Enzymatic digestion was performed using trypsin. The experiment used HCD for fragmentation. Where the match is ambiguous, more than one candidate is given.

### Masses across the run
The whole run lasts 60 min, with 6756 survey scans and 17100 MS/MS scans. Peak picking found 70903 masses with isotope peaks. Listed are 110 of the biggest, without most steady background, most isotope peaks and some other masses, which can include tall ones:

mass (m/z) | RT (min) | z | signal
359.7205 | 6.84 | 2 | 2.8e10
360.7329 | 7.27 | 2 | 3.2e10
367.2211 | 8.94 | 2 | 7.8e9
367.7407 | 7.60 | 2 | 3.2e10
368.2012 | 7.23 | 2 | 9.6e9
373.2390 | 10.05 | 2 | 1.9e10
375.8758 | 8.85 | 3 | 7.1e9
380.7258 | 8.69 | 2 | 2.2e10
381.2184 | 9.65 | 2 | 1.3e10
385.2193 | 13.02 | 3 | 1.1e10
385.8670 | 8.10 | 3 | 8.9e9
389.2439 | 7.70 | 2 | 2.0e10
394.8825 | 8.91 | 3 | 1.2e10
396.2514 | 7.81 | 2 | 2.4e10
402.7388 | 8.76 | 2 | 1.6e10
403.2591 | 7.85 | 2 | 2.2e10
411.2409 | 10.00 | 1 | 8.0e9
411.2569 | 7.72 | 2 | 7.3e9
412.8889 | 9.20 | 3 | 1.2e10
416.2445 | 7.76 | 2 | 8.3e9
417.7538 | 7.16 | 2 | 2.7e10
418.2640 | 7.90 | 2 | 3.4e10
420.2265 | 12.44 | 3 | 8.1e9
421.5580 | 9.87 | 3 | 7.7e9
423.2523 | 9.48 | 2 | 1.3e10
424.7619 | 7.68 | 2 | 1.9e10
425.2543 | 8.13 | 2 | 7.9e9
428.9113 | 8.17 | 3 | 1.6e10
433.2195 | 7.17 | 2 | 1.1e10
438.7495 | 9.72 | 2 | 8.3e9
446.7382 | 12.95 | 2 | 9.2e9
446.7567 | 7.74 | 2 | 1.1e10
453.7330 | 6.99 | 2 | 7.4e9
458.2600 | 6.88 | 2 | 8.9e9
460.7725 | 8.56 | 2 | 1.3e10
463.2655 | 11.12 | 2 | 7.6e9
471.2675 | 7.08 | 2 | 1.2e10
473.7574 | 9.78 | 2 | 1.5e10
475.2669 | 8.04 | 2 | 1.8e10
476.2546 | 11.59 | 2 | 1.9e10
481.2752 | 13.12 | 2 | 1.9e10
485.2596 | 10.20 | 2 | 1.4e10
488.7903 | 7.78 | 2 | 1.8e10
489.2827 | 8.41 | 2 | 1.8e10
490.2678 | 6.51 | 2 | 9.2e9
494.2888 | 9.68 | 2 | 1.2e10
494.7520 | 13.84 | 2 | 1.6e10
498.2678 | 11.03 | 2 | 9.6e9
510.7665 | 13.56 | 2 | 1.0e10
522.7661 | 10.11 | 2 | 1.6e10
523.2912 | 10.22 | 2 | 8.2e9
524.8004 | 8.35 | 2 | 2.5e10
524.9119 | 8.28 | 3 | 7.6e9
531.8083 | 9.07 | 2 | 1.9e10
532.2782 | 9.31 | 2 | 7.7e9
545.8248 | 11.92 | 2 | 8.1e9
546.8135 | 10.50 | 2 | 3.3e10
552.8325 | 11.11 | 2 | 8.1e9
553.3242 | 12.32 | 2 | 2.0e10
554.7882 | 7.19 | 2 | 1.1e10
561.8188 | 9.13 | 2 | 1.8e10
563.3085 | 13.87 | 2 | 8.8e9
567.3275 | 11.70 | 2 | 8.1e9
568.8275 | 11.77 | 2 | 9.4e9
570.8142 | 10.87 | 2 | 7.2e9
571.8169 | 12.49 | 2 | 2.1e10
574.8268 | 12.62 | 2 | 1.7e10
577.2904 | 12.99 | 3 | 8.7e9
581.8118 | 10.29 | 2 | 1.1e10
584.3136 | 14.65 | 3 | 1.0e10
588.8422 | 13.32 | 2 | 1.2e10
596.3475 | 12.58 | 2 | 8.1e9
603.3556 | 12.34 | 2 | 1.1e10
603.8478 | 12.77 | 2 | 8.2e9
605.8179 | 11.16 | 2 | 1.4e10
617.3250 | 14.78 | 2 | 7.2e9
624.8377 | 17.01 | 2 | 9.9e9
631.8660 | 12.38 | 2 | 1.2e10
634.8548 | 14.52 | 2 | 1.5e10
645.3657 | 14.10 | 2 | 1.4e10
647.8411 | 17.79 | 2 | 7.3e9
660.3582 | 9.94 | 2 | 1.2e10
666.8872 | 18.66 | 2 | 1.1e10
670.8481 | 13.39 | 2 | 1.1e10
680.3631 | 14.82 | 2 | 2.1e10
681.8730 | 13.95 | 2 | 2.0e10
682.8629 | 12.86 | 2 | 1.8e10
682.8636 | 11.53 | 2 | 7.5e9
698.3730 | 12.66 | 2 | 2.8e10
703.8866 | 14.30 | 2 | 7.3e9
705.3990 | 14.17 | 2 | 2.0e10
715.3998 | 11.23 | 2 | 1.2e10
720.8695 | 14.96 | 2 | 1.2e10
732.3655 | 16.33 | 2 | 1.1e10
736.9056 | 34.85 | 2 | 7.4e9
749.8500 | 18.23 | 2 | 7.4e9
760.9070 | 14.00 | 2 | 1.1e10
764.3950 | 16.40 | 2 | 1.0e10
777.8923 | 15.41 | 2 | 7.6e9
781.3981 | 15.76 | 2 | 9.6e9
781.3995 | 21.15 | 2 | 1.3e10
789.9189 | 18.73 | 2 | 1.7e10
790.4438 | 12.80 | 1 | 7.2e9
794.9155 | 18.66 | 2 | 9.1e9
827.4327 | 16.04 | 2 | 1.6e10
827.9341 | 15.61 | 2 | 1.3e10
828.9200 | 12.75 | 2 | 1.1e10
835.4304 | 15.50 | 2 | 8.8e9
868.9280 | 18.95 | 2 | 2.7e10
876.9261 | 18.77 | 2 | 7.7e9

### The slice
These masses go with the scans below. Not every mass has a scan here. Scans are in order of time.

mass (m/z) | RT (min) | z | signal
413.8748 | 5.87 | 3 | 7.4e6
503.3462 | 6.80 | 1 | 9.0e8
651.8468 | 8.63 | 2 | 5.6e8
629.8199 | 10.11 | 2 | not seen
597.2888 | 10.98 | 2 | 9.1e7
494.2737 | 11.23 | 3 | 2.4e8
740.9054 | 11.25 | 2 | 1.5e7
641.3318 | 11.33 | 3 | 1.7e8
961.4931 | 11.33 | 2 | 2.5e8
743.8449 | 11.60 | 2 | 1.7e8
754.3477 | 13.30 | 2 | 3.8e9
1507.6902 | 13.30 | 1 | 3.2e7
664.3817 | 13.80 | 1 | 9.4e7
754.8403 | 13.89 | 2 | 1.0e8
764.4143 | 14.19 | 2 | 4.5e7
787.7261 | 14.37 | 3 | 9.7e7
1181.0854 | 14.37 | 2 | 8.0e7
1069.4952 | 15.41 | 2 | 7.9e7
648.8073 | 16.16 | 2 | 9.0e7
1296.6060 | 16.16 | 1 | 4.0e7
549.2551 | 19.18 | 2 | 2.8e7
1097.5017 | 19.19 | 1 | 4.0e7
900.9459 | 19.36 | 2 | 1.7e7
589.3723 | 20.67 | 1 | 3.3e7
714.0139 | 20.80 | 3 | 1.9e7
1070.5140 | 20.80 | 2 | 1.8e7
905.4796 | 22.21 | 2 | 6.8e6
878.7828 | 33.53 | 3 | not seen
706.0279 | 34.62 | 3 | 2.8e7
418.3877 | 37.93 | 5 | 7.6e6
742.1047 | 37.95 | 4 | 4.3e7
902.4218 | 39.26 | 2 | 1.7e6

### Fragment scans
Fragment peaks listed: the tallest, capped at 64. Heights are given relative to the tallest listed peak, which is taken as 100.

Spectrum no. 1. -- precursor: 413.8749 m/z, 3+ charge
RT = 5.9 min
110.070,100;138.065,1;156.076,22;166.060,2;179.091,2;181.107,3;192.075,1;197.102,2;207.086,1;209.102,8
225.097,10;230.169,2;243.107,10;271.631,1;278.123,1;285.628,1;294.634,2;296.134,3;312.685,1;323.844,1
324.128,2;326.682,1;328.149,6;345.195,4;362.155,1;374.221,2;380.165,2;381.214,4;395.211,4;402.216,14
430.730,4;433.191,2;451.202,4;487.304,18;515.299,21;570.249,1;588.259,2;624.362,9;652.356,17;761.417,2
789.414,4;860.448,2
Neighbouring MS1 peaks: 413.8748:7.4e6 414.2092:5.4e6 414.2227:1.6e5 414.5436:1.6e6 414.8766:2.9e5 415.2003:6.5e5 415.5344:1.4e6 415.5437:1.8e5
Matched peaks:
y1 +H	156.076
y2 +S	243.107
y3 +H	380.165
y4 +A	451.202
y5 +H	588.259
y5^2+	294.634
b1 +(tmt)-D	345.195
b2 +G	402.216
b3 +L	515.299
b4 +H	652.356
b4^2+	326.682
b5 +H	789.414
b5^2+	395.211
b6 +A	860.448
b6^2+	430.730
y1-H2O	138.065
y2-H2O	225.097
y3-H2O	362.155
y4-H2O	433.191
y5-H2O	570.249
y5-H2O^2+	285.628
a2	374.221
a3	487.304
a4	624.362
a5	761.417
internal-HA-CO	181.107
internal-HA	209.102
internal-AHS-H2O	278.123
internal-AHS	296.134
H immonium	110.070
intact tag	230.169
First choice: (tmt)-DGLHHAHSH, probability 99%

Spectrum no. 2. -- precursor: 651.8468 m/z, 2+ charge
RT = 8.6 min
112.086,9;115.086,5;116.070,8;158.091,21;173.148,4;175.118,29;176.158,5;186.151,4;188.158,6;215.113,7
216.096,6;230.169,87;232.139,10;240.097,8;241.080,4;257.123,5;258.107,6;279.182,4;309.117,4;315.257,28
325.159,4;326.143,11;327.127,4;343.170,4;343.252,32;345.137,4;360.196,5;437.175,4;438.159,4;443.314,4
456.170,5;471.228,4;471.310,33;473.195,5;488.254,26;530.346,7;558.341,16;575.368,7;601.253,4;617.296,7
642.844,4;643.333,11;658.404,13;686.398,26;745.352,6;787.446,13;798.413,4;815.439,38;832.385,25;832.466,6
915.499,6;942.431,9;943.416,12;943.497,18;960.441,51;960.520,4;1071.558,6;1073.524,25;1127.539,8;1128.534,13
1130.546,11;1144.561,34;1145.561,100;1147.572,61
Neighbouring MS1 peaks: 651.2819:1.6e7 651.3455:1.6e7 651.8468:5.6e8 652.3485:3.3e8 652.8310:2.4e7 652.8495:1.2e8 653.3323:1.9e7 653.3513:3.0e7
Matched peaks:
y1 +R	175.118
y2 +G	232.139
y3 +Q	360.196
y4 +Q	488.254
y5 +E	617.296
y6 +Q	745.352
y7 +S	832.385
y8 +Q	960.441
b1 +(tmt)-I	343.252
b2 +Q	471.310
b3 +S	558.341
b4 +Q	686.398
b5 +E	815.439
b6 +Q	943.497
b7 +Q	1071.558
y1-NH3	158.091
y2-NH3	215.113
y3-NH3	343.170
y4-NH3	471.228
y8-H2O	942.431
y8-NH3	943.416
b5-NH3	798.413
a1	315.257
a2	443.314
a3	530.346
a4	658.404
a5	787.446
a6	915.499
parent-H2O^2+	642.844
parent-NH3^2+	643.333
internal-QS	216.096
internal-QE-H2O	240.097
internal-QQ	257.123
internal-QE	258.107
internal-SQE-H2O	327.127
internal-SQE	345.137
internal-QSQE	473.195
R-NH3 immonium	112.086
intact tag	230.169
First choice: (tmt)-IQSQEQQGR, probability 99%

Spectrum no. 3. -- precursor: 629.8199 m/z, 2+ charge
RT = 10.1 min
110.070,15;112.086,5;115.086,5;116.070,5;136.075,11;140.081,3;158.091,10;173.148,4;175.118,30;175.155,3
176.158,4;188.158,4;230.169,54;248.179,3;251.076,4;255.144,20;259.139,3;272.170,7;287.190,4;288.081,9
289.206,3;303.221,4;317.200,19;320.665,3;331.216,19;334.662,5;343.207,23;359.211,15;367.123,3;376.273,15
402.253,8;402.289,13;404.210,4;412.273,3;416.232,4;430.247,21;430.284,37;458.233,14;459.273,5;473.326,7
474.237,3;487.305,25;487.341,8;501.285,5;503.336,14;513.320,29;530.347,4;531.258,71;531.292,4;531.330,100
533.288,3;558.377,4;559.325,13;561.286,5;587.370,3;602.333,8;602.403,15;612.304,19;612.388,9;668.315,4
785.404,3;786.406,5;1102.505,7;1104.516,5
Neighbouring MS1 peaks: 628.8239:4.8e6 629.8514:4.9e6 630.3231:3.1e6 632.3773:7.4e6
Matched peaks:
y1 +R	175.118
y7	785.404
b1 +(tmt)-E	359.211
b2 +D	474.237
b3 +G	531.258
b4 +H	668.315
b4^2+	334.662
y1-NH3	158.091
a1	331.216
H immonium	110.070
R-NH3 immonium	112.086
intact tag	230.169
First choice: (tmt)-EDGHMITAR, probability 90%

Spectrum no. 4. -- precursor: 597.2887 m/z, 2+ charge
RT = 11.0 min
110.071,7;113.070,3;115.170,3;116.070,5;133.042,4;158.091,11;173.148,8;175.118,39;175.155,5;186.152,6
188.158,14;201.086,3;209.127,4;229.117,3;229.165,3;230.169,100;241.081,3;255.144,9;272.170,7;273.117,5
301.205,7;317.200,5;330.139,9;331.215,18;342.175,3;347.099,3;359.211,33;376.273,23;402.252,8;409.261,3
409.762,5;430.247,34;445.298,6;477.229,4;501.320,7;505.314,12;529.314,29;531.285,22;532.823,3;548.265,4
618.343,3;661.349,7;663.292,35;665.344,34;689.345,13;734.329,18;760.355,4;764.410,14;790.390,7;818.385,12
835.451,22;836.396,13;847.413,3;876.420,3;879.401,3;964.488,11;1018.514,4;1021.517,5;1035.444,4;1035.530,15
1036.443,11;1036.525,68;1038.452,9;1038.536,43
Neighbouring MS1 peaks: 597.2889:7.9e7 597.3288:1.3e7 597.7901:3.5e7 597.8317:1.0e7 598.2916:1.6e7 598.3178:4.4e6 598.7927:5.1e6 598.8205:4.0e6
Matched peaks:
y1 +R	175.118
y5	531.285
b1 +(tmt)-S	317.200
b2 +C(cam)	477.229
b3 +A	548.265
b4 +D	663.292
b5 +A	734.329
b6 +L	847.413
y1-NH3	158.091
y2-NH3	273.117
y3-NH3	330.139
C(cam) immonium	133.042
intact tag	230.169
First choice: (tmt)-SC(cam)ADALGDR, probability 99%
Looks chimeric with: (tmt)-EAMAGEK(tmt) (2+, m/z 597.33): y1 376.273, b2 430.247, y2 505.314, b5 689.345, y5 764.410, b6 818.385, y6 835.451

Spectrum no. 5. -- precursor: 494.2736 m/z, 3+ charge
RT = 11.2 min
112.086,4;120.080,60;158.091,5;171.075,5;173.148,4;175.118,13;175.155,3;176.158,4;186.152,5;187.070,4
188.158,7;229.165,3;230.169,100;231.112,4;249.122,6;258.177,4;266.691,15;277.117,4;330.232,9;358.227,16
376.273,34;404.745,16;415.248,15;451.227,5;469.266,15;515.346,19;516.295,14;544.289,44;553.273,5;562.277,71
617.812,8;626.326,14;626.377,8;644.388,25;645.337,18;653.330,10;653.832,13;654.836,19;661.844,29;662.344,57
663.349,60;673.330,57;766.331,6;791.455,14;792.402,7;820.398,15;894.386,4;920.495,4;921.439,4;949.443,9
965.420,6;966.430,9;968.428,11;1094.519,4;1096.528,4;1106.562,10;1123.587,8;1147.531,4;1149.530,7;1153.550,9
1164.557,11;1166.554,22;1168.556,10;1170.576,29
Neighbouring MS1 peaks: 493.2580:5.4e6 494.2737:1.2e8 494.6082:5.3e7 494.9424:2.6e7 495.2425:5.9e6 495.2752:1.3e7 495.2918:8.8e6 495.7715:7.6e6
Matched peaks:
y1 +K(tmt)	376.273
y2^2+ +R	266.691
y4^2+ +FE	404.745
y5^2+ +E	469.266
y7 +GE	1123.587
b1 +(tmt)-Q	358.227
b2 +G	415.248
b3 +E	544.289
b4 +E	673.330
b5 +F	820.398
b6 +E	949.443
b7^2+ +R	553.273
y2-NH3	515.346
y2-NH3^2+	258.177
y3-NH3	644.388
y4-NH3	791.455
y5-NH3	920.495
y7-NH3	1106.562
a1	330.232
a3	516.295
a4	645.337
a5	792.402
R-NH3 immonium	112.086
F immonium	120.080
intact tag	230.169
First choice: (tmt)-QGEEFERK(tmt), probability 99%

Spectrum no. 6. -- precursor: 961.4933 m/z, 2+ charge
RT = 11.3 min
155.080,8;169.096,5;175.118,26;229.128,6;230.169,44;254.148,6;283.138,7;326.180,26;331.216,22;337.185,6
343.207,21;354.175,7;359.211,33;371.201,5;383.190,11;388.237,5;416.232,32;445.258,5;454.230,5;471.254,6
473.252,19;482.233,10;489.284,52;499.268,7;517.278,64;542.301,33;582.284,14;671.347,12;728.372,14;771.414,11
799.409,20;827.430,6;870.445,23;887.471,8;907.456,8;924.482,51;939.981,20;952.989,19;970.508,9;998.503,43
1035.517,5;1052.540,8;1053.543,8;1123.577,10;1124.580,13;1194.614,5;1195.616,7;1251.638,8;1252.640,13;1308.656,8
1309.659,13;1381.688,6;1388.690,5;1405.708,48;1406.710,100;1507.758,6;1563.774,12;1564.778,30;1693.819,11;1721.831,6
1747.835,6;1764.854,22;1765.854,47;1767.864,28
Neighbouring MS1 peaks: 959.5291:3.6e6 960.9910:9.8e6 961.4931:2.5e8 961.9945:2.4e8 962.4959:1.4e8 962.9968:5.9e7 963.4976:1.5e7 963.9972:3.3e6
Matched peaks:
y1 +R	175.118
y3 +PA	343.207
y5 +AQ	542.301
y8 +GVE	827.430
y9 +P	924.482
y10 +Q	1052.540
y11 +A	1123.577
y12 +A	1194.614
y14 +GG	1308.656
y15 +P	1405.708
y17 +GT	1563.774
b1 +(tmt)-E	359.211
b2 +G	416.232
b3 +T	517.278
b5 +PG	671.347
b6 +G	728.372
b7 +A	799.409
b8 +A	870.445
b9 +Q	998.503
b12 +PGV	1251.638
y2-NH3	229.128
y3-NH3	326.180
y9-NH3	907.456
y9-NH3^2+	454.230
y10-NH3	1035.517
y15-NH3	1388.690
b3-H2O	499.268
a1	331.216
a2	388.237
a3	489.284
a7	771.414
a9	970.508
internal-PG	155.080
internal-PA	169.096
internal-PGV	254.148
internal-QPG	283.138
internal-AQPG	354.175
internal-PGVE	383.190
internal-PGGAAQ	482.233
internal-PGVEAQ	582.284
intact tag	230.169
y10 iso1	1053.543
y11 iso1	1124.580
y12 iso1	1195.616
b12 iso1	1252.640
First choice: (tmt)-EGTPGGAAQPGVEAQPAR, probability 99%

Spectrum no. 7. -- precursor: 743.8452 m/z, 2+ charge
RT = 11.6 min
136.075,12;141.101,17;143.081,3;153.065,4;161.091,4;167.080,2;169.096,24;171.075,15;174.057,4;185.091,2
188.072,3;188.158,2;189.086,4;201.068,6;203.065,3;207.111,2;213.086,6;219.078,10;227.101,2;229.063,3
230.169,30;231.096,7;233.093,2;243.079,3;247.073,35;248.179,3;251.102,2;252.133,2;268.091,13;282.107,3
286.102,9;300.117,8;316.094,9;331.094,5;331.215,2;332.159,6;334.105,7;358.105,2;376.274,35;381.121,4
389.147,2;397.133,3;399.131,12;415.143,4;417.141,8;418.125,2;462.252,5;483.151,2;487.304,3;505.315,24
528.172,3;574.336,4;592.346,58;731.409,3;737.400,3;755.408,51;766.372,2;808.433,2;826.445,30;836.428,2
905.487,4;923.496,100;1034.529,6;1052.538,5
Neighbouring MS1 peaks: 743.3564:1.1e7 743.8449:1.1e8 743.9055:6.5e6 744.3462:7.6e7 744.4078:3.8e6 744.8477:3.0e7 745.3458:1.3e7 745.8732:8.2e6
Matched peaks:
y1 +K(tmt)	376.274
y2 +E	505.315
y3 +S	592.346
y4 +Y	755.408
y5 +A	826.445
y6 +P	923.496
y6^2+	462.252
y7 +E	1052.538
b2 +MD	247.073
b3 +S	334.105
y2-H2O	487.304
y3-H2O	574.336
y4-H2O	737.400
y5-H2O	808.433
y6-H2O	905.487
y7-H2O	1034.529
b2-H2O	229.063
b3-H2O	316.094
b4-H2O	417.141
a2	219.078
internal-PA-CO	141.101
internal-ST-CO	161.091
internal-PA	169.096
internal-ST-H2O	171.075
internal-ST	189.086
internal-DS	203.065
internal-TE-H2O	213.086
internal-EP	227.101
internal-TE	231.096
internal-YS	251.102
internal-PAY	332.159
Y immonium	136.075
intact tag	230.169
First choice: MDSTEPAYSEK(tmt), probability 99%

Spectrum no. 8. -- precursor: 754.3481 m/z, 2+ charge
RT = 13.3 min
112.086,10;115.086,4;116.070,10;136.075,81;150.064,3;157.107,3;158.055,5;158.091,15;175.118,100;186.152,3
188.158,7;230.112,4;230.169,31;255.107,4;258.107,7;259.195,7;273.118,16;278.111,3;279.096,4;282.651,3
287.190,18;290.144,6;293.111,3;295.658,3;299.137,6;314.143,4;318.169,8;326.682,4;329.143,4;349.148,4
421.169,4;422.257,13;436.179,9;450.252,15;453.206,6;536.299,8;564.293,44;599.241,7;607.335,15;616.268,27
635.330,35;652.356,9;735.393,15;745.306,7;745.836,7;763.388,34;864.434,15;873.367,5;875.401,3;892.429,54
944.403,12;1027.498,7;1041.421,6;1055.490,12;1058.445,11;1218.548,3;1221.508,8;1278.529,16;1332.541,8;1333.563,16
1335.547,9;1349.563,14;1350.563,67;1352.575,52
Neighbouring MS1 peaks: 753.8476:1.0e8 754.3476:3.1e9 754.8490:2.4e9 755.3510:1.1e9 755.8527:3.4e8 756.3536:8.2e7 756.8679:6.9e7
Matched peaks:
y1 +R	175.118
y2 +D	290.144
y3 +Y	453.206
y4 +Y	616.268
y5 +E	745.306
y6 +Q	873.367
y7 +A	944.403
y8 +N	1058.445
y9 +Y	1221.508
b1 +(tmt)-G	287.190
b2 +Y	450.252
b3 +N	564.293
b4 +A	635.330
b5 +Q	763.388
b6 +E	892.429
b7 +Y	1055.490
b8 +Y	1218.548
y1-H2O	157.107
y1-NH3	158.091
y2-NH3	273.118
y3-NH3	436.179
y4-NH3	599.241
y8-NH3	1041.421
b6-NH3	875.401
a1	259.195
a2	422.257
a3	536.299
a4	607.335
a5	735.393
a6	864.434
a7	1027.498
parent-NH3^2+	745.836
internal-QE-CO	230.112
internal-QE	258.107
internal-YN	278.111
internal-YD	279.096
internal-EY	293.111
internal-NAQ	314.143
internal-AQE	329.143
internal-YNA	349.148
internal-QEY	421.169
R-NH3 immonium	112.086
Y immonium	136.075
intact tag	230.169
First choice: (tmt)-GYNAQEYYDR, probability 99%

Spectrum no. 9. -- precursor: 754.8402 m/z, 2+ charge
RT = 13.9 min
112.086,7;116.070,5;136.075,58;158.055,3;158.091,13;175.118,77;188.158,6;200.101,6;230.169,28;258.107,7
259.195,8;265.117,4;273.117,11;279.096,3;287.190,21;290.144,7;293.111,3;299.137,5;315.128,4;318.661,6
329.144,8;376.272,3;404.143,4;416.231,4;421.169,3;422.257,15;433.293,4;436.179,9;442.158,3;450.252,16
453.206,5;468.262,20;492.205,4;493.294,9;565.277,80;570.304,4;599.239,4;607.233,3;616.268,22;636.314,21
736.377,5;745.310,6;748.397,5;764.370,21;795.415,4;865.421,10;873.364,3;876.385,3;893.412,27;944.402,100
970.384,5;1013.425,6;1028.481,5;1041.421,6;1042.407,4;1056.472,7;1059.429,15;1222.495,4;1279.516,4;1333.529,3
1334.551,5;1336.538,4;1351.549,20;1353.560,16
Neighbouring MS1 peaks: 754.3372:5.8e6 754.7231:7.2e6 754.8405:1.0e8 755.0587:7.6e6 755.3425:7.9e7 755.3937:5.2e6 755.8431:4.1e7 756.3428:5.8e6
Compared with scan 8, this peptide measures about 0.98 Da heavier. Recurring here: scan 8's b2, y1, y2, y3, y4, y5, y6 and y7. Shifted by that mass: scan 8's b3 to 565.277, b4 to 636.314, b5 to 764.370, b6 to 893.412, b7 to 1056.472.
Matched peaks:
y1 +R	175.118
y2 +D	290.144
y3 +Y	453.206
y4 +Y	616.268
y5 +E	745.310
y6 +Q	873.364
y7 +A	944.402
y8 +N(deam)	1059.429
y9 +Y	1222.495
b1 +(tmt)-G	287.190
b2 +Y	450.252
b3 +N(deam)	565.277
b4 +A	636.314
b5 +Q	764.370
b6 +E	893.412
b7 +Y	1056.472
b9 +YD	1334.551
y1-NH3	158.091
y2-NH3	273.117
y3-NH3	436.179
y4-NH3	599.239
y8-H2O	1041.421
y8-NH3	1042.407
b6-NH3	876.385
a1	259.195
a2	422.257
a5	736.377
a6	865.421
a7	1028.481
internal-AQ	200.101
internal-QE	258.107
internal-EY-CO	265.117
internal-YN(deam)	279.096
internal-EY	293.111
internal-N(deam)AQ	315.128
internal-AQE	329.144
internal-QEY	421.169
internal-YYD	442.158
internal-AQEY	492.205
R-NH3 immonium	112.086
Y immonium	136.075
intact tag	230.169
First choice: (tmt)-GYN(deam)AQEYYDR, probability 99%

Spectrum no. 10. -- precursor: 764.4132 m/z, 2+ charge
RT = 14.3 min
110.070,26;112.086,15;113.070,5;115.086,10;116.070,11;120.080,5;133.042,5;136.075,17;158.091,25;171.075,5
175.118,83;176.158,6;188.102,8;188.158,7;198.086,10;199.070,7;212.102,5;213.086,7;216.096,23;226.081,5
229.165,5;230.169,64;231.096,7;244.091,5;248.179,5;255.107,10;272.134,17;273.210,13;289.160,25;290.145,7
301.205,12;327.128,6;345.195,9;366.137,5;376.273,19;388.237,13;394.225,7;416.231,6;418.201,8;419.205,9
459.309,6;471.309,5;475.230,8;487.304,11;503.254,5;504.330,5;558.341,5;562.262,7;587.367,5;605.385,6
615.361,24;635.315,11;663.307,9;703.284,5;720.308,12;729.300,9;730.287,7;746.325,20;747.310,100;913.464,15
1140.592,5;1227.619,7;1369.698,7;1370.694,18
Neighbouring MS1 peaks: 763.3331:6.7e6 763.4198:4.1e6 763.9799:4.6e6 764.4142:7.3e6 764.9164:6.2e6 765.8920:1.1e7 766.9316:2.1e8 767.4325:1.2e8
Matched peaks:
y1 +R	175.118
y4 +QAE	503.254
y8	913.464
y10 +VQ	1140.592
y11 +S	1227.619
b1 +(tmt)-A	301.205
b2 +S	388.237
b3 +V	487.304
b4 +Q	615.361
y1-NH3	158.091
a1	273.210
a3	459.309
a4	587.367
R-NH3 immonium	112.086
intact tag	230.169
First choice: (tmt)-ASVQPLAEQAER, probability 99%

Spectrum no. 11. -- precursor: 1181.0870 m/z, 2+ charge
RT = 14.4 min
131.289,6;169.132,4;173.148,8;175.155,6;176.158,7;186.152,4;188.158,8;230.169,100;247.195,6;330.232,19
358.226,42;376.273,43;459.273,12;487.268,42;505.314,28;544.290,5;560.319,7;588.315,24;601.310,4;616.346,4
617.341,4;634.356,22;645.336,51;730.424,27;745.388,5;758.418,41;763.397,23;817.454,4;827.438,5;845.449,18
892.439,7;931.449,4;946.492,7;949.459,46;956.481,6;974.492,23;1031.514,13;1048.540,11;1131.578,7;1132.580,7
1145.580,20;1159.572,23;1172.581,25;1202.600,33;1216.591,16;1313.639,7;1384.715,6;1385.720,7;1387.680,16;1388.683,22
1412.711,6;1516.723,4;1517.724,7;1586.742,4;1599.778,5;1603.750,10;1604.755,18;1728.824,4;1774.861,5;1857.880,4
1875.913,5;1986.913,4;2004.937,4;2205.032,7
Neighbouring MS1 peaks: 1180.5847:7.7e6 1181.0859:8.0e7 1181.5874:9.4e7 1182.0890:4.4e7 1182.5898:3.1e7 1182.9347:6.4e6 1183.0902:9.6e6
Matched peaks:
y1 +K(tmt)	376.273
y2 +E	505.314
y3 +E	634.356
y4 +E	763.397
y5 +E	892.439
y6 +G	949.459
y8 +PV	1145.580
y9 +G	1202.600
y11 +GQ	1387.680
y12 +E	1516.723
y13 +S	1603.750
b1 +(tmt)-Q	358.226
b2 +E	487.268
b3 +T	588.315
b4 +G	645.336
b5 +I	758.418
b6 +S	845.449
b7 +E	974.492
b8 +G	1031.514
b9 +Q	1159.572
b10 +G	1216.591
b11 +P	1313.639
b12 +V	1412.711
y3-H2O	616.346
y4-H2O	745.388
y6-H2O	931.449
y16-NH3	1857.880
y17-NH3	1986.913
b6-H2O	827.438
b7-H2O	956.481
a1	330.232
a2	459.273
a3	560.319
a4	617.341
a5	730.424
a6	817.454
a7	946.492
a9	1131.578
a12	1384.715
parent-NH3^2+	1172.581
intact tag	230.169
a9 iso1	1132.580
a12 iso1	1385.720
y11 iso1	1388.683
y12 iso1	1517.724
y13 iso1	1604.755
First choice: (tmt)-QETGISEGQGPVGEEEEK(tmt), probability 99%

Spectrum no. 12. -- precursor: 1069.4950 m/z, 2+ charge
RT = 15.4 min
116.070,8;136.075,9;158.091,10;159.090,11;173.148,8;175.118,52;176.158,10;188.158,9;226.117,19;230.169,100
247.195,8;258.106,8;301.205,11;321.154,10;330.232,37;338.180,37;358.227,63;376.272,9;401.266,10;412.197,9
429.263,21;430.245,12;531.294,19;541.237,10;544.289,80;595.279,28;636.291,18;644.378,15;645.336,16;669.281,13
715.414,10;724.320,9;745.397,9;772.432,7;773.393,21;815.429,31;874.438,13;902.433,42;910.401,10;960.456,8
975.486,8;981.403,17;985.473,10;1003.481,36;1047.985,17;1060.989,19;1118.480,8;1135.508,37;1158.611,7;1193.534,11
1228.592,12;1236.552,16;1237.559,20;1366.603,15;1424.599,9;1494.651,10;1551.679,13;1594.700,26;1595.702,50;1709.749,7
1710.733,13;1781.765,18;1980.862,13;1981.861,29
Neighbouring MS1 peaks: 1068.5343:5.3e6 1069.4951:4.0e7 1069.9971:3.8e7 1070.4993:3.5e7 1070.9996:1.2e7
Matched peaks:
y1 +R	175.118
y2 +Y	338.180
y4 +QE	595.279
y5 +E	724.320
y6 +W	910.401
y8 +PQ	1135.508
y9 +T	1236.552
y12 +TQE	1594.700
b1 +(tmt)-Q	358.227
b2 +A	429.263
b3 +D	544.289
b4 +T	645.336
b5 +Q	773.393
b6 +E	902.433
b7 +T	1003.481
b9 +PQ	1228.592
y1-NH3	158.091
y2-NH3	321.154
y8-NH3	1118.480
b7-H2O	985.473
a1	330.232
a2	401.266
a5	745.397
a6	874.438
a7	975.486
parent-NH3^2+	1060.989
internal-PQ	226.117
internal-QE	258.106
internal-PQW	412.197
internal-PQWE	541.237
Y immonium	136.075
W immonium	159.090
intact tag	230.169
y9 iso1	1237.559
First choice: (tmt)-QADTQETPQWEQEYR, probability 99%

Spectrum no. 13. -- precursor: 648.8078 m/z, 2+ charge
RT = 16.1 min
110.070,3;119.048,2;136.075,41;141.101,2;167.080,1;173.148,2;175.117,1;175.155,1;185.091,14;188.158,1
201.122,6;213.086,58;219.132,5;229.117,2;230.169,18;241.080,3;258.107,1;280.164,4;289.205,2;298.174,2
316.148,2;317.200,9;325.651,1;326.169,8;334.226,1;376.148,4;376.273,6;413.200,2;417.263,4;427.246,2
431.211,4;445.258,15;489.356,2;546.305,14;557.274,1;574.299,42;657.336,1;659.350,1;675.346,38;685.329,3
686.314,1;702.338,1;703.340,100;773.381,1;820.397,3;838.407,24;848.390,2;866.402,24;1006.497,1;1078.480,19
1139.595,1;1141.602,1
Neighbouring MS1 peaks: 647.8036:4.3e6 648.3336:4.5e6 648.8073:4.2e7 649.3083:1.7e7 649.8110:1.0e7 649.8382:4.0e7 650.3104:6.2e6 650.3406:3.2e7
Matched peaks:
y2 +LS	219.132
y4 +PD	431.211
b1 +(tmt)-S	317.200
b2 +Q	445.258
b3 +E	574.299
b4 +E	703.340
b5 +Y	866.402
b7 +PD	1078.480
y2-H2O	201.122
y3-H2O	316.148
y4-H2O	413.200
b2-H2O	427.246
b3-NH3	557.274
b4-H2O	685.329
b4-NH3	686.314
b5-H2O	848.390
a1	289.205
a2	417.263
a3	546.305
a4	675.346
a5	838.407
internal-PD-CO	185.091
internal-PD	213.086
internal-DL	229.117
internal-QE	258.107
internal-PDL	326.169
internal-YPD	376.148
Y immonium	136.075
intact tag	230.169
First choice: (tmt)-SQEEYPDLS, probability 99%

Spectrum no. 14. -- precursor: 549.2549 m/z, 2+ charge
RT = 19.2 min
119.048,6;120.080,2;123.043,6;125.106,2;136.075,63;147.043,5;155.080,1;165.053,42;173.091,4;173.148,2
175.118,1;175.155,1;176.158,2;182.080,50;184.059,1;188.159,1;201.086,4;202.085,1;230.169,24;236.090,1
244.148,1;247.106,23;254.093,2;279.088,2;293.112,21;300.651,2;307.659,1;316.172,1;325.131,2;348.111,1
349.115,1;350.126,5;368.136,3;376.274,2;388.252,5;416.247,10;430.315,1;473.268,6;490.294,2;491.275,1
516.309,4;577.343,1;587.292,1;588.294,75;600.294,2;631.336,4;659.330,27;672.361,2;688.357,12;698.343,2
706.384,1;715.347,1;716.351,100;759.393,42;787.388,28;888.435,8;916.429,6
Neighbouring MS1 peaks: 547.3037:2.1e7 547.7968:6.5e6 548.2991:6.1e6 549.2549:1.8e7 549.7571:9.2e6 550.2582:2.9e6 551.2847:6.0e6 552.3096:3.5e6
Matched peaks:
y1 +Y	182.080
b1 +(tmt)-W	416.247
b2 +G	473.268
b3 +D	588.294
b4 +A	659.330
b5 +G	716.351
b6 +A	787.388
b7 +E	916.429
y2-H2O	293.112
b5-H2O	698.343
a1	388.252
a4	631.336
a5	688.357
a6	759.393
a7	888.435
internal-AE-CO	173.091
internal-AE	201.086
Y immonium	136.075
intact tag	230.169
First choice: (tmt)-WGDAGAEY, probability 99%

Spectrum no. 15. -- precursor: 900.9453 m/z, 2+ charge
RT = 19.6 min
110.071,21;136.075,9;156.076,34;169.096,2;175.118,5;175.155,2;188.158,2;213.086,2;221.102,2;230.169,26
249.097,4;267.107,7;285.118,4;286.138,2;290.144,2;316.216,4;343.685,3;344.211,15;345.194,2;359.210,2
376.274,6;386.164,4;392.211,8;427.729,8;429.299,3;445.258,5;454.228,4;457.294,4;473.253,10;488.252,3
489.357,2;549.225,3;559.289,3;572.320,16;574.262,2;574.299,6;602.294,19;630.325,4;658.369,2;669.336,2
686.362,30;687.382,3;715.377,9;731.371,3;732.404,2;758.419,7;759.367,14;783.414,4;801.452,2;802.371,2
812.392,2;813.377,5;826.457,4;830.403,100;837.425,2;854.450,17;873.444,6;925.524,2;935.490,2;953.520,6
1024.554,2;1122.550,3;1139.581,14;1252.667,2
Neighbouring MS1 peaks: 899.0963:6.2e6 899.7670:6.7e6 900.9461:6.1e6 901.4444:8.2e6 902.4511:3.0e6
Matched peaks:
y1 +H	156.076
y2 +E	285.118
y3 +T	386.164
y4 +Y	549.225
b1 +(tmt)-N	344.211
b2 +I	457.294
b3 +D	572.320
b4 +N	686.362
b5 +P	783.414
b6 +A	854.450
b7 +V	953.520
b8 +A	1024.554
b9 +D	1139.581
b10 +I	1252.667
y2-H2O	267.107
b4-NH3	669.336
b6-NH3	837.425
b9-NH3	1122.550
a1	316.216
a2	429.299
a4	658.369
a6	826.457
a7	925.524
internal-PA	169.096
internal-VAD	286.138
internal-PAVAD	454.228
H immonium	110.071
Y immonium	136.075
intact tag	230.169
First choice: (tmt)-NIDNPAVADIYTEH, probability 99%

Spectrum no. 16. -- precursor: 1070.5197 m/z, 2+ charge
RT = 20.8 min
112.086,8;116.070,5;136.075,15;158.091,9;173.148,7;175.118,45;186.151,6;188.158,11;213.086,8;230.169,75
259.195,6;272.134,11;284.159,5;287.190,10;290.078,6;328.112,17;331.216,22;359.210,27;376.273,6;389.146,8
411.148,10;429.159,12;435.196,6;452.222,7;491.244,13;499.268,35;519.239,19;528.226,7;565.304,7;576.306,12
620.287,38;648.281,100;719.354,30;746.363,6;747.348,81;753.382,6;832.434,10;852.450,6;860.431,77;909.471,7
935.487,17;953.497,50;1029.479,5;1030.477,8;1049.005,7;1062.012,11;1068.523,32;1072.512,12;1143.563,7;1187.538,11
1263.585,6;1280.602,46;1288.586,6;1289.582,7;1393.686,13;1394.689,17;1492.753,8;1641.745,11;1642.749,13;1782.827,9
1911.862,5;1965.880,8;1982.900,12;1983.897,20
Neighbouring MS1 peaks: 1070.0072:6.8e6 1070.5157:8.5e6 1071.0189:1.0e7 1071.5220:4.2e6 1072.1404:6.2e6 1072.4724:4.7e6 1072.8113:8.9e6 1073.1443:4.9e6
Matched peaks:
y1 +R	175.118
y3 +YN	452.222
y4 +L	565.304
y6 +ST	753.382
y7 +V	852.450
y8 +T	953.497
y9 +D	1068.523
y11 +PD	1280.602
y12 +L	1393.686
y13 +V	1492.753
b1 +(tmt)-E	359.210
b2 +C(cam)	519.239
b3 +E	648.281
b4 +V	747.348
b5 +L	860.431
b7 +PD	1072.512
b8 +D	1187.538
b9 +T	1288.586
y1-NH3	158.091
y2-NH3	272.134
y3-NH3	435.196
y8-H2O	935.487
y11-NH3	1263.585
a1	331.216
a2	491.244
a3	620.287
a4	719.354
a5	832.434
parent-NH3^2+	1062.012
internal-PD	213.086
internal-C(cam)E	290.078
internal-PDD	328.112
internal-C(cam)EV	389.146
internal-PDDT	429.159
internal-PDDTV	528.226
R-NH3 immonium	112.086
Y immonium	136.075
intact tag	230.169
b9 iso1	1289.582
y12 iso1	1394.689
First choice: (tmt)-EC(cam)EVLPDDTVSTLYNR, probability 99%

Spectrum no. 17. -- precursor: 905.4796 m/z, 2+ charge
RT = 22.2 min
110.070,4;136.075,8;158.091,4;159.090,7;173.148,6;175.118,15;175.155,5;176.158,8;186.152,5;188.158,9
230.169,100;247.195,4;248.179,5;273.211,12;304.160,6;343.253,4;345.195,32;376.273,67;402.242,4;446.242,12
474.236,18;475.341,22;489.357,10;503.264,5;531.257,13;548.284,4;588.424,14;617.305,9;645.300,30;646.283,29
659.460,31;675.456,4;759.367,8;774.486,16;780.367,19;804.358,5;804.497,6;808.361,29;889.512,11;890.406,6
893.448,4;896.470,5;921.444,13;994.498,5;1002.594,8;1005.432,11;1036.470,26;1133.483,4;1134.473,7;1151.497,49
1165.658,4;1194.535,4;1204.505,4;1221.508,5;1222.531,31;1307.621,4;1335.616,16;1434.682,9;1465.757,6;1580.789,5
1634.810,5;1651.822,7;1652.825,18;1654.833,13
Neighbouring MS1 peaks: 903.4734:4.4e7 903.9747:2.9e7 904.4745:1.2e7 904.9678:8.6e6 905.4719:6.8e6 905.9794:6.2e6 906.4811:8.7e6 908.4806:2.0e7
Matched peaks:
y1 +K(tmt)	376.273
y2 +V	475.341
y3 +L	588.424
y4 +A	659.460
y5 +D	774.486
y6 +D	889.512
y7 +L	1002.594
y8 +Y	1165.658
y11 +EGN	1465.757
b1 +(tmt)-D	345.195
b2 +E	474.236
b3 +G	531.257
b4 +N	645.300
b5 +Y	808.361
b6 +L	921.444
b7 +D	1036.470
b8 +D	1151.497
b9 +A	1222.531
b10 +L	1335.616
b11 +V	1434.682
b8-H2O	1133.483
b8-NH3	1134.473
a2	446.242
a3	503.264
a4	617.305
a5	780.367
a6	893.448
a9	1194.535
a10	1307.621
parent-H2O^2+	896.470
Y immonium	136.075
intact tag	230.169
First choice: (tmt)-DEGNYLDDALVK(tmt), probability 99%

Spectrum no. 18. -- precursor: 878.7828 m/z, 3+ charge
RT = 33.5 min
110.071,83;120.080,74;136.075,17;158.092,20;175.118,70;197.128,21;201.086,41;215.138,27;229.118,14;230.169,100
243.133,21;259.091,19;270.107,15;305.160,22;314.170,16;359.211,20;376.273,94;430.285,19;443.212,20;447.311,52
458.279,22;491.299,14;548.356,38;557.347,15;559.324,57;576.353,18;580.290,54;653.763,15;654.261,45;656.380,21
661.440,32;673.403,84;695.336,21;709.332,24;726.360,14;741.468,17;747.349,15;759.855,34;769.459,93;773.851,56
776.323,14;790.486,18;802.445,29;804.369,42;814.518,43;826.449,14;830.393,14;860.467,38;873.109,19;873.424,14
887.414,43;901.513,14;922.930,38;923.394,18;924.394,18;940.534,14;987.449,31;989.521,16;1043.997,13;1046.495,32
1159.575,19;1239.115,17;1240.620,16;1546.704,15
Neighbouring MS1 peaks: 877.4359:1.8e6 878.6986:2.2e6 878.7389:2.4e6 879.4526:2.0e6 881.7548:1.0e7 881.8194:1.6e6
Matched peaks:
y1 +K(tmt)	376.273
y2 +A	447.311
y3 +T	548.356
y4 +L	661.440
y5 +E	790.486
b1 +(tmt)-E	359.211
b2 +V	458.279
b3 +T	559.324
b8	1159.575
b8^2+	580.290
b10^2+ +EE	709.332
b11 +E	1546.704
b11^2+	773.851
b12^2+ +I	830.393
b13^2+ +N	887.414
b14^2+ +A	922.930
b15^2+ +E	987.449
b16^2+ +L	1043.997
b5-H2O	826.449
a2	430.285
parent-NH3^3+	873.109
internal-AEL	314.170
intact tag	230.169
First choice: (tmt)-EVTERAEDEEEINAELTAK(tmt), probability 99%
Looks chimeric with: (tmt)-ELC(cam)DGLELENEDVYMATTFR (3+, m/z 878.74): y1 175.118, y6 726.360, b4 747.349, b5 804.369, b7 1046.495

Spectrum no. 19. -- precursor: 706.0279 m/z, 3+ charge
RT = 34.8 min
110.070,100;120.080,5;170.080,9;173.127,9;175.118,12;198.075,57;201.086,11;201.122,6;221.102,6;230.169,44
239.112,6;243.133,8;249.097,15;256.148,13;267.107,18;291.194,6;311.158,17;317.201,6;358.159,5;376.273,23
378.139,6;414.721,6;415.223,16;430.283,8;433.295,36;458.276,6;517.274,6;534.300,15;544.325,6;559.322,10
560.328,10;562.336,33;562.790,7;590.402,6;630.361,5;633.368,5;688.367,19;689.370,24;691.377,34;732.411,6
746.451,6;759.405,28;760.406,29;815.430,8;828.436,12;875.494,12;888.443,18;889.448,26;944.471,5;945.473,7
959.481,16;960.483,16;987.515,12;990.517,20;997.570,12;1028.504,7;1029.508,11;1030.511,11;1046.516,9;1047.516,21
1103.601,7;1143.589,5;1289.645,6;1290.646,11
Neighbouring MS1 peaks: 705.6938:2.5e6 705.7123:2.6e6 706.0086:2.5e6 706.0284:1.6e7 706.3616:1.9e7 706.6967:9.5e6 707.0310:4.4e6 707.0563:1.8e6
Matched peaks:
y1 +K(tmt)	376.273
y2 +G	433.295
y3 +E	562.336
y4 +E	691.377
y5 +H	828.436
y5^2+	414.721
b1 +(tmt)-S	317.201
b2 +L	430.283
b3 +E	559.322
b4 +E	688.367
b5 +A	759.405
b6 +E	888.443
b7 +A	959.481
b8 +S	1046.516
y3-H2O	544.325
b8-H2O	1028.504
H immonium	110.070
intact tag	230.169
b7 iso1	960.483
First choice: (tmt)-SLEEAEASLEHEEGK(tmt), probability 99%

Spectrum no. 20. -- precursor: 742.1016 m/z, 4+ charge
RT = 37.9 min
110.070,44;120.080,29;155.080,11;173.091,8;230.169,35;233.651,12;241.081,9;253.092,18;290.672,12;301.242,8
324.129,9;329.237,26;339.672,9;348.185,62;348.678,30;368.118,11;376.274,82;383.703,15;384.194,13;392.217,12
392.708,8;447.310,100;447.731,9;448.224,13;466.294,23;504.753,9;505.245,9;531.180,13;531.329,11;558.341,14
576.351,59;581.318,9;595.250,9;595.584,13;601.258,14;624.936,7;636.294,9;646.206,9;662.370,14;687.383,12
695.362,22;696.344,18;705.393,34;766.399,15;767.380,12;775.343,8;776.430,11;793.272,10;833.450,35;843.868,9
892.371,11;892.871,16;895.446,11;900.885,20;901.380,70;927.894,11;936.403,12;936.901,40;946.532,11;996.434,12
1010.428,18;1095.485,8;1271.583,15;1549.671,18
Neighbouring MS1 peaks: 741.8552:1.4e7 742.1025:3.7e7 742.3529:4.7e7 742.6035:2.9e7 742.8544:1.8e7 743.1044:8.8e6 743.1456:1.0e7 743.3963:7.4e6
Matched peaks:
y1 +K(tmt)	376.274
y2 +A	447.310
y3 +E	576.351
y4 +E	705.393
y5 +A	776.430
y6 +G	833.450
y7 +L	946.532
b1 +(tmt)-V	329.237
b2 +H	466.294
b2^2+	233.651
b3^2+ +N	290.672
b4 +D	695.362
b4^2+	348.185
b5 +A	766.399
b5^2+	383.703
b6 +Q(deam)	895.446
b6^2+	448.224
b7^2+ +N	505.245
b9 +FD	1271.583
b9^2+	636.294
b11 +YD	1549.671
b11^2+	775.343
b12^2+ +H	843.868
b13^2+ +D	901.380
b13^3+	601.258
b14^2+ +A	936.901
b14^3+	624.936
b15^2+ +F	1010.428
b17^2+ +LG	1095.485
y3-H2O	558.341
y4-H2O	687.383
b4-NH3^2+	339.672
b13-H2O^2+	892.371
b13-NH3^2+	892.871
b14-H2O^2+	927.894
a1	301.242
internal-DH	253.092
internal-HDA	324.129
internal-DHD	368.118
internal-DYDH	531.180
H immonium	110.070
F immonium	120.080
intact tag	230.169
First choice: (tmt)-VHNDAQ(deam)NFDYDHDAFLGAEEAK(tmt), probability 60%; or (tmt)-VHN(deam)DAQNFDYDHDAFLGAEEAK(tmt), probability 30%; or (tmt)-VHNDAQN(deam)FDYDHDAFLGAEEAK(tmt), probability 10%
Same sequence; the site is what is uncertain.

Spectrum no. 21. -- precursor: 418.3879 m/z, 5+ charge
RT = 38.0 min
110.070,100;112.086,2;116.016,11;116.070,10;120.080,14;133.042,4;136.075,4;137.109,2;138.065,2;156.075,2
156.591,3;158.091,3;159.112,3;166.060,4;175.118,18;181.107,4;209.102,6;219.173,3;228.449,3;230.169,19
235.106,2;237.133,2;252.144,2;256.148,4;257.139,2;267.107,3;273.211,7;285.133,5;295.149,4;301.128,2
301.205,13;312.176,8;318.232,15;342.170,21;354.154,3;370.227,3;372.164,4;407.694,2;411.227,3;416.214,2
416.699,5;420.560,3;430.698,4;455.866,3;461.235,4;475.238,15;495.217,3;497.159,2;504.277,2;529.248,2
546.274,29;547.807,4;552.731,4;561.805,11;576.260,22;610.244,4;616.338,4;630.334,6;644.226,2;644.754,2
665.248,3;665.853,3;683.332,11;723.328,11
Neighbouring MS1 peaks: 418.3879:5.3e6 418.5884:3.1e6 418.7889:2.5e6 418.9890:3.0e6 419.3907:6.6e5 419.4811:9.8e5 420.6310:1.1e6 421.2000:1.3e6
Matched peaks:
y1 +R	175.118
y2 +H	312.176
y2^2+	156.591
y3 +Y	475.238
y4 +A	546.274
y5 +H	683.332
y5^2+	342.170
y5^3+	228.449
y11^3+	455.866
b1 +(tmt)-A	301.205
b2 +C(cam)	461.235
b3 +D	576.260
b4 +F	723.328
b5^2+ +H	430.698
b6^2+ +E	495.217
b7^2+ +D	552.731
b8^2+ +D	610.244
y1-NH3	158.091
y2-NH3	295.149
y4-NH3	529.248
b9-H2O^2+	644.754
a1	273.211
internal-HA-CO	181.107
internal-HA	209.102
internal-AY	235.106
internal-VH	237.133
internal-FH-CO	257.139
internal-HE	267.107
internal-FH	285.133
internal-YH	301.128
internal-HAY	372.164
internal-HEDD	497.159
H immonium	110.070
R-NH3 immonium	112.086
F immonium	120.080
C(cam) immonium	133.042
Y immonium	136.075
intact tag	230.169
First choice: (tmt)-AC(cam)DFHEDDSVHAYHR, probability 99%

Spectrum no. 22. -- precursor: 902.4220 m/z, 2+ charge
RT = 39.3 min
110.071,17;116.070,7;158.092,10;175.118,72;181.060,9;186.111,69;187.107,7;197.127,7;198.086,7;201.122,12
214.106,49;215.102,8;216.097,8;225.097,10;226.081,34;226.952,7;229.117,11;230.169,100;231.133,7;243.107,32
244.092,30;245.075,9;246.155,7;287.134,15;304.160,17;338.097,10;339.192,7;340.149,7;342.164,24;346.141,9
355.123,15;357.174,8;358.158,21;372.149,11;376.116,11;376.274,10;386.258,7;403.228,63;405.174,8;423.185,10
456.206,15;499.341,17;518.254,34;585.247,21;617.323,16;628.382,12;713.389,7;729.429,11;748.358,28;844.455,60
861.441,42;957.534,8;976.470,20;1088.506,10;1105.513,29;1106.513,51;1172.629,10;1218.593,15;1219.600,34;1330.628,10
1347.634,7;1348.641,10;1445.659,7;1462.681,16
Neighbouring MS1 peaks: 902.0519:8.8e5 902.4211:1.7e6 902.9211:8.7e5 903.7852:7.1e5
Matched peaks: -
First choice: no confident match

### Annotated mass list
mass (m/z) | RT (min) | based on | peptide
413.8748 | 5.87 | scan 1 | (tmt)-DGLHHAHSH
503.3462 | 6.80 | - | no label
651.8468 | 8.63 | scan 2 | (tmt)-IQSQEQQGR
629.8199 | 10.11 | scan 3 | (tmt)-EDGHMITAR
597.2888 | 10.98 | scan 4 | (tmt)-SC(cam)ADALGDR
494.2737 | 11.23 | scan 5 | (tmt)-QGEEFERK(tmt)
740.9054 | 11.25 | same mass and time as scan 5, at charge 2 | (tmt)-QGEEFERK(tmt)
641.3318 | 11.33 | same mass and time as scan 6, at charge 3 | (tmt)-EGTPGGAAQPGVEAQPAR
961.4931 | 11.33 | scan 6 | (tmt)-EGTPGGAAQPGVEAQPAR
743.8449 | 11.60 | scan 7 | MDSTEPAYSEK(tmt)
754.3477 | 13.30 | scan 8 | (tmt)-GYNAQEYYDR
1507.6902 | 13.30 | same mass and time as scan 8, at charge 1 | (tmt)-GYNAQEYYDR
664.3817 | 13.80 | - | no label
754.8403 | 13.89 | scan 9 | (tmt)-GYN(deam)AQEYYDR
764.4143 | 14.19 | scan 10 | (tmt)-ASVQPLAEQAER
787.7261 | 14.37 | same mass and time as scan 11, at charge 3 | (tmt)-QETGISEGQGPVGEEEEK(tmt)
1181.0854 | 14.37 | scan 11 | (tmt)-QETGISEGQGPVGEEEEK(tmt)
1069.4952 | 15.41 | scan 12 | (tmt)-QADTQETPQWEQEYR
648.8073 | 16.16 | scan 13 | (tmt)-SQEEYPDLS
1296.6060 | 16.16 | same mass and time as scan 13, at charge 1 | (tmt)-SQEEYPDLS
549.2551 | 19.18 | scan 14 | (tmt)-WGDAGAEY
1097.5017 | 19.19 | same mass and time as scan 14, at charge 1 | (tmt)-WGDAGAEY
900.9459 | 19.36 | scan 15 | (tmt)-NIDNPAVADIYTEH
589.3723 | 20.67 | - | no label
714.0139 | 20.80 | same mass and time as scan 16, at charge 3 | (tmt)-EC(cam)EVLPDDTVSTLYNR
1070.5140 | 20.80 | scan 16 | (tmt)-EC(cam)EVLPDDTVSTLYNR
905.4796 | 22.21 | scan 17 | (tmt)-DEGNYLDDALVK(tmt)
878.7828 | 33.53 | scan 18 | (tmt)-EVTERAEDEEEINAELTAK(tmt)
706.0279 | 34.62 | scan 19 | (tmt)-SLEEAEASLEHEEGK(tmt)
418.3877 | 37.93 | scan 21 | (tmt)-AC(cam)DFHEDDSVHAYHR
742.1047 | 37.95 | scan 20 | (tmt)-VHNDAQ(deam)NFDYDHDAFLGAEEAK(tmt) (site uncertain)
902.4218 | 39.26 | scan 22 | no label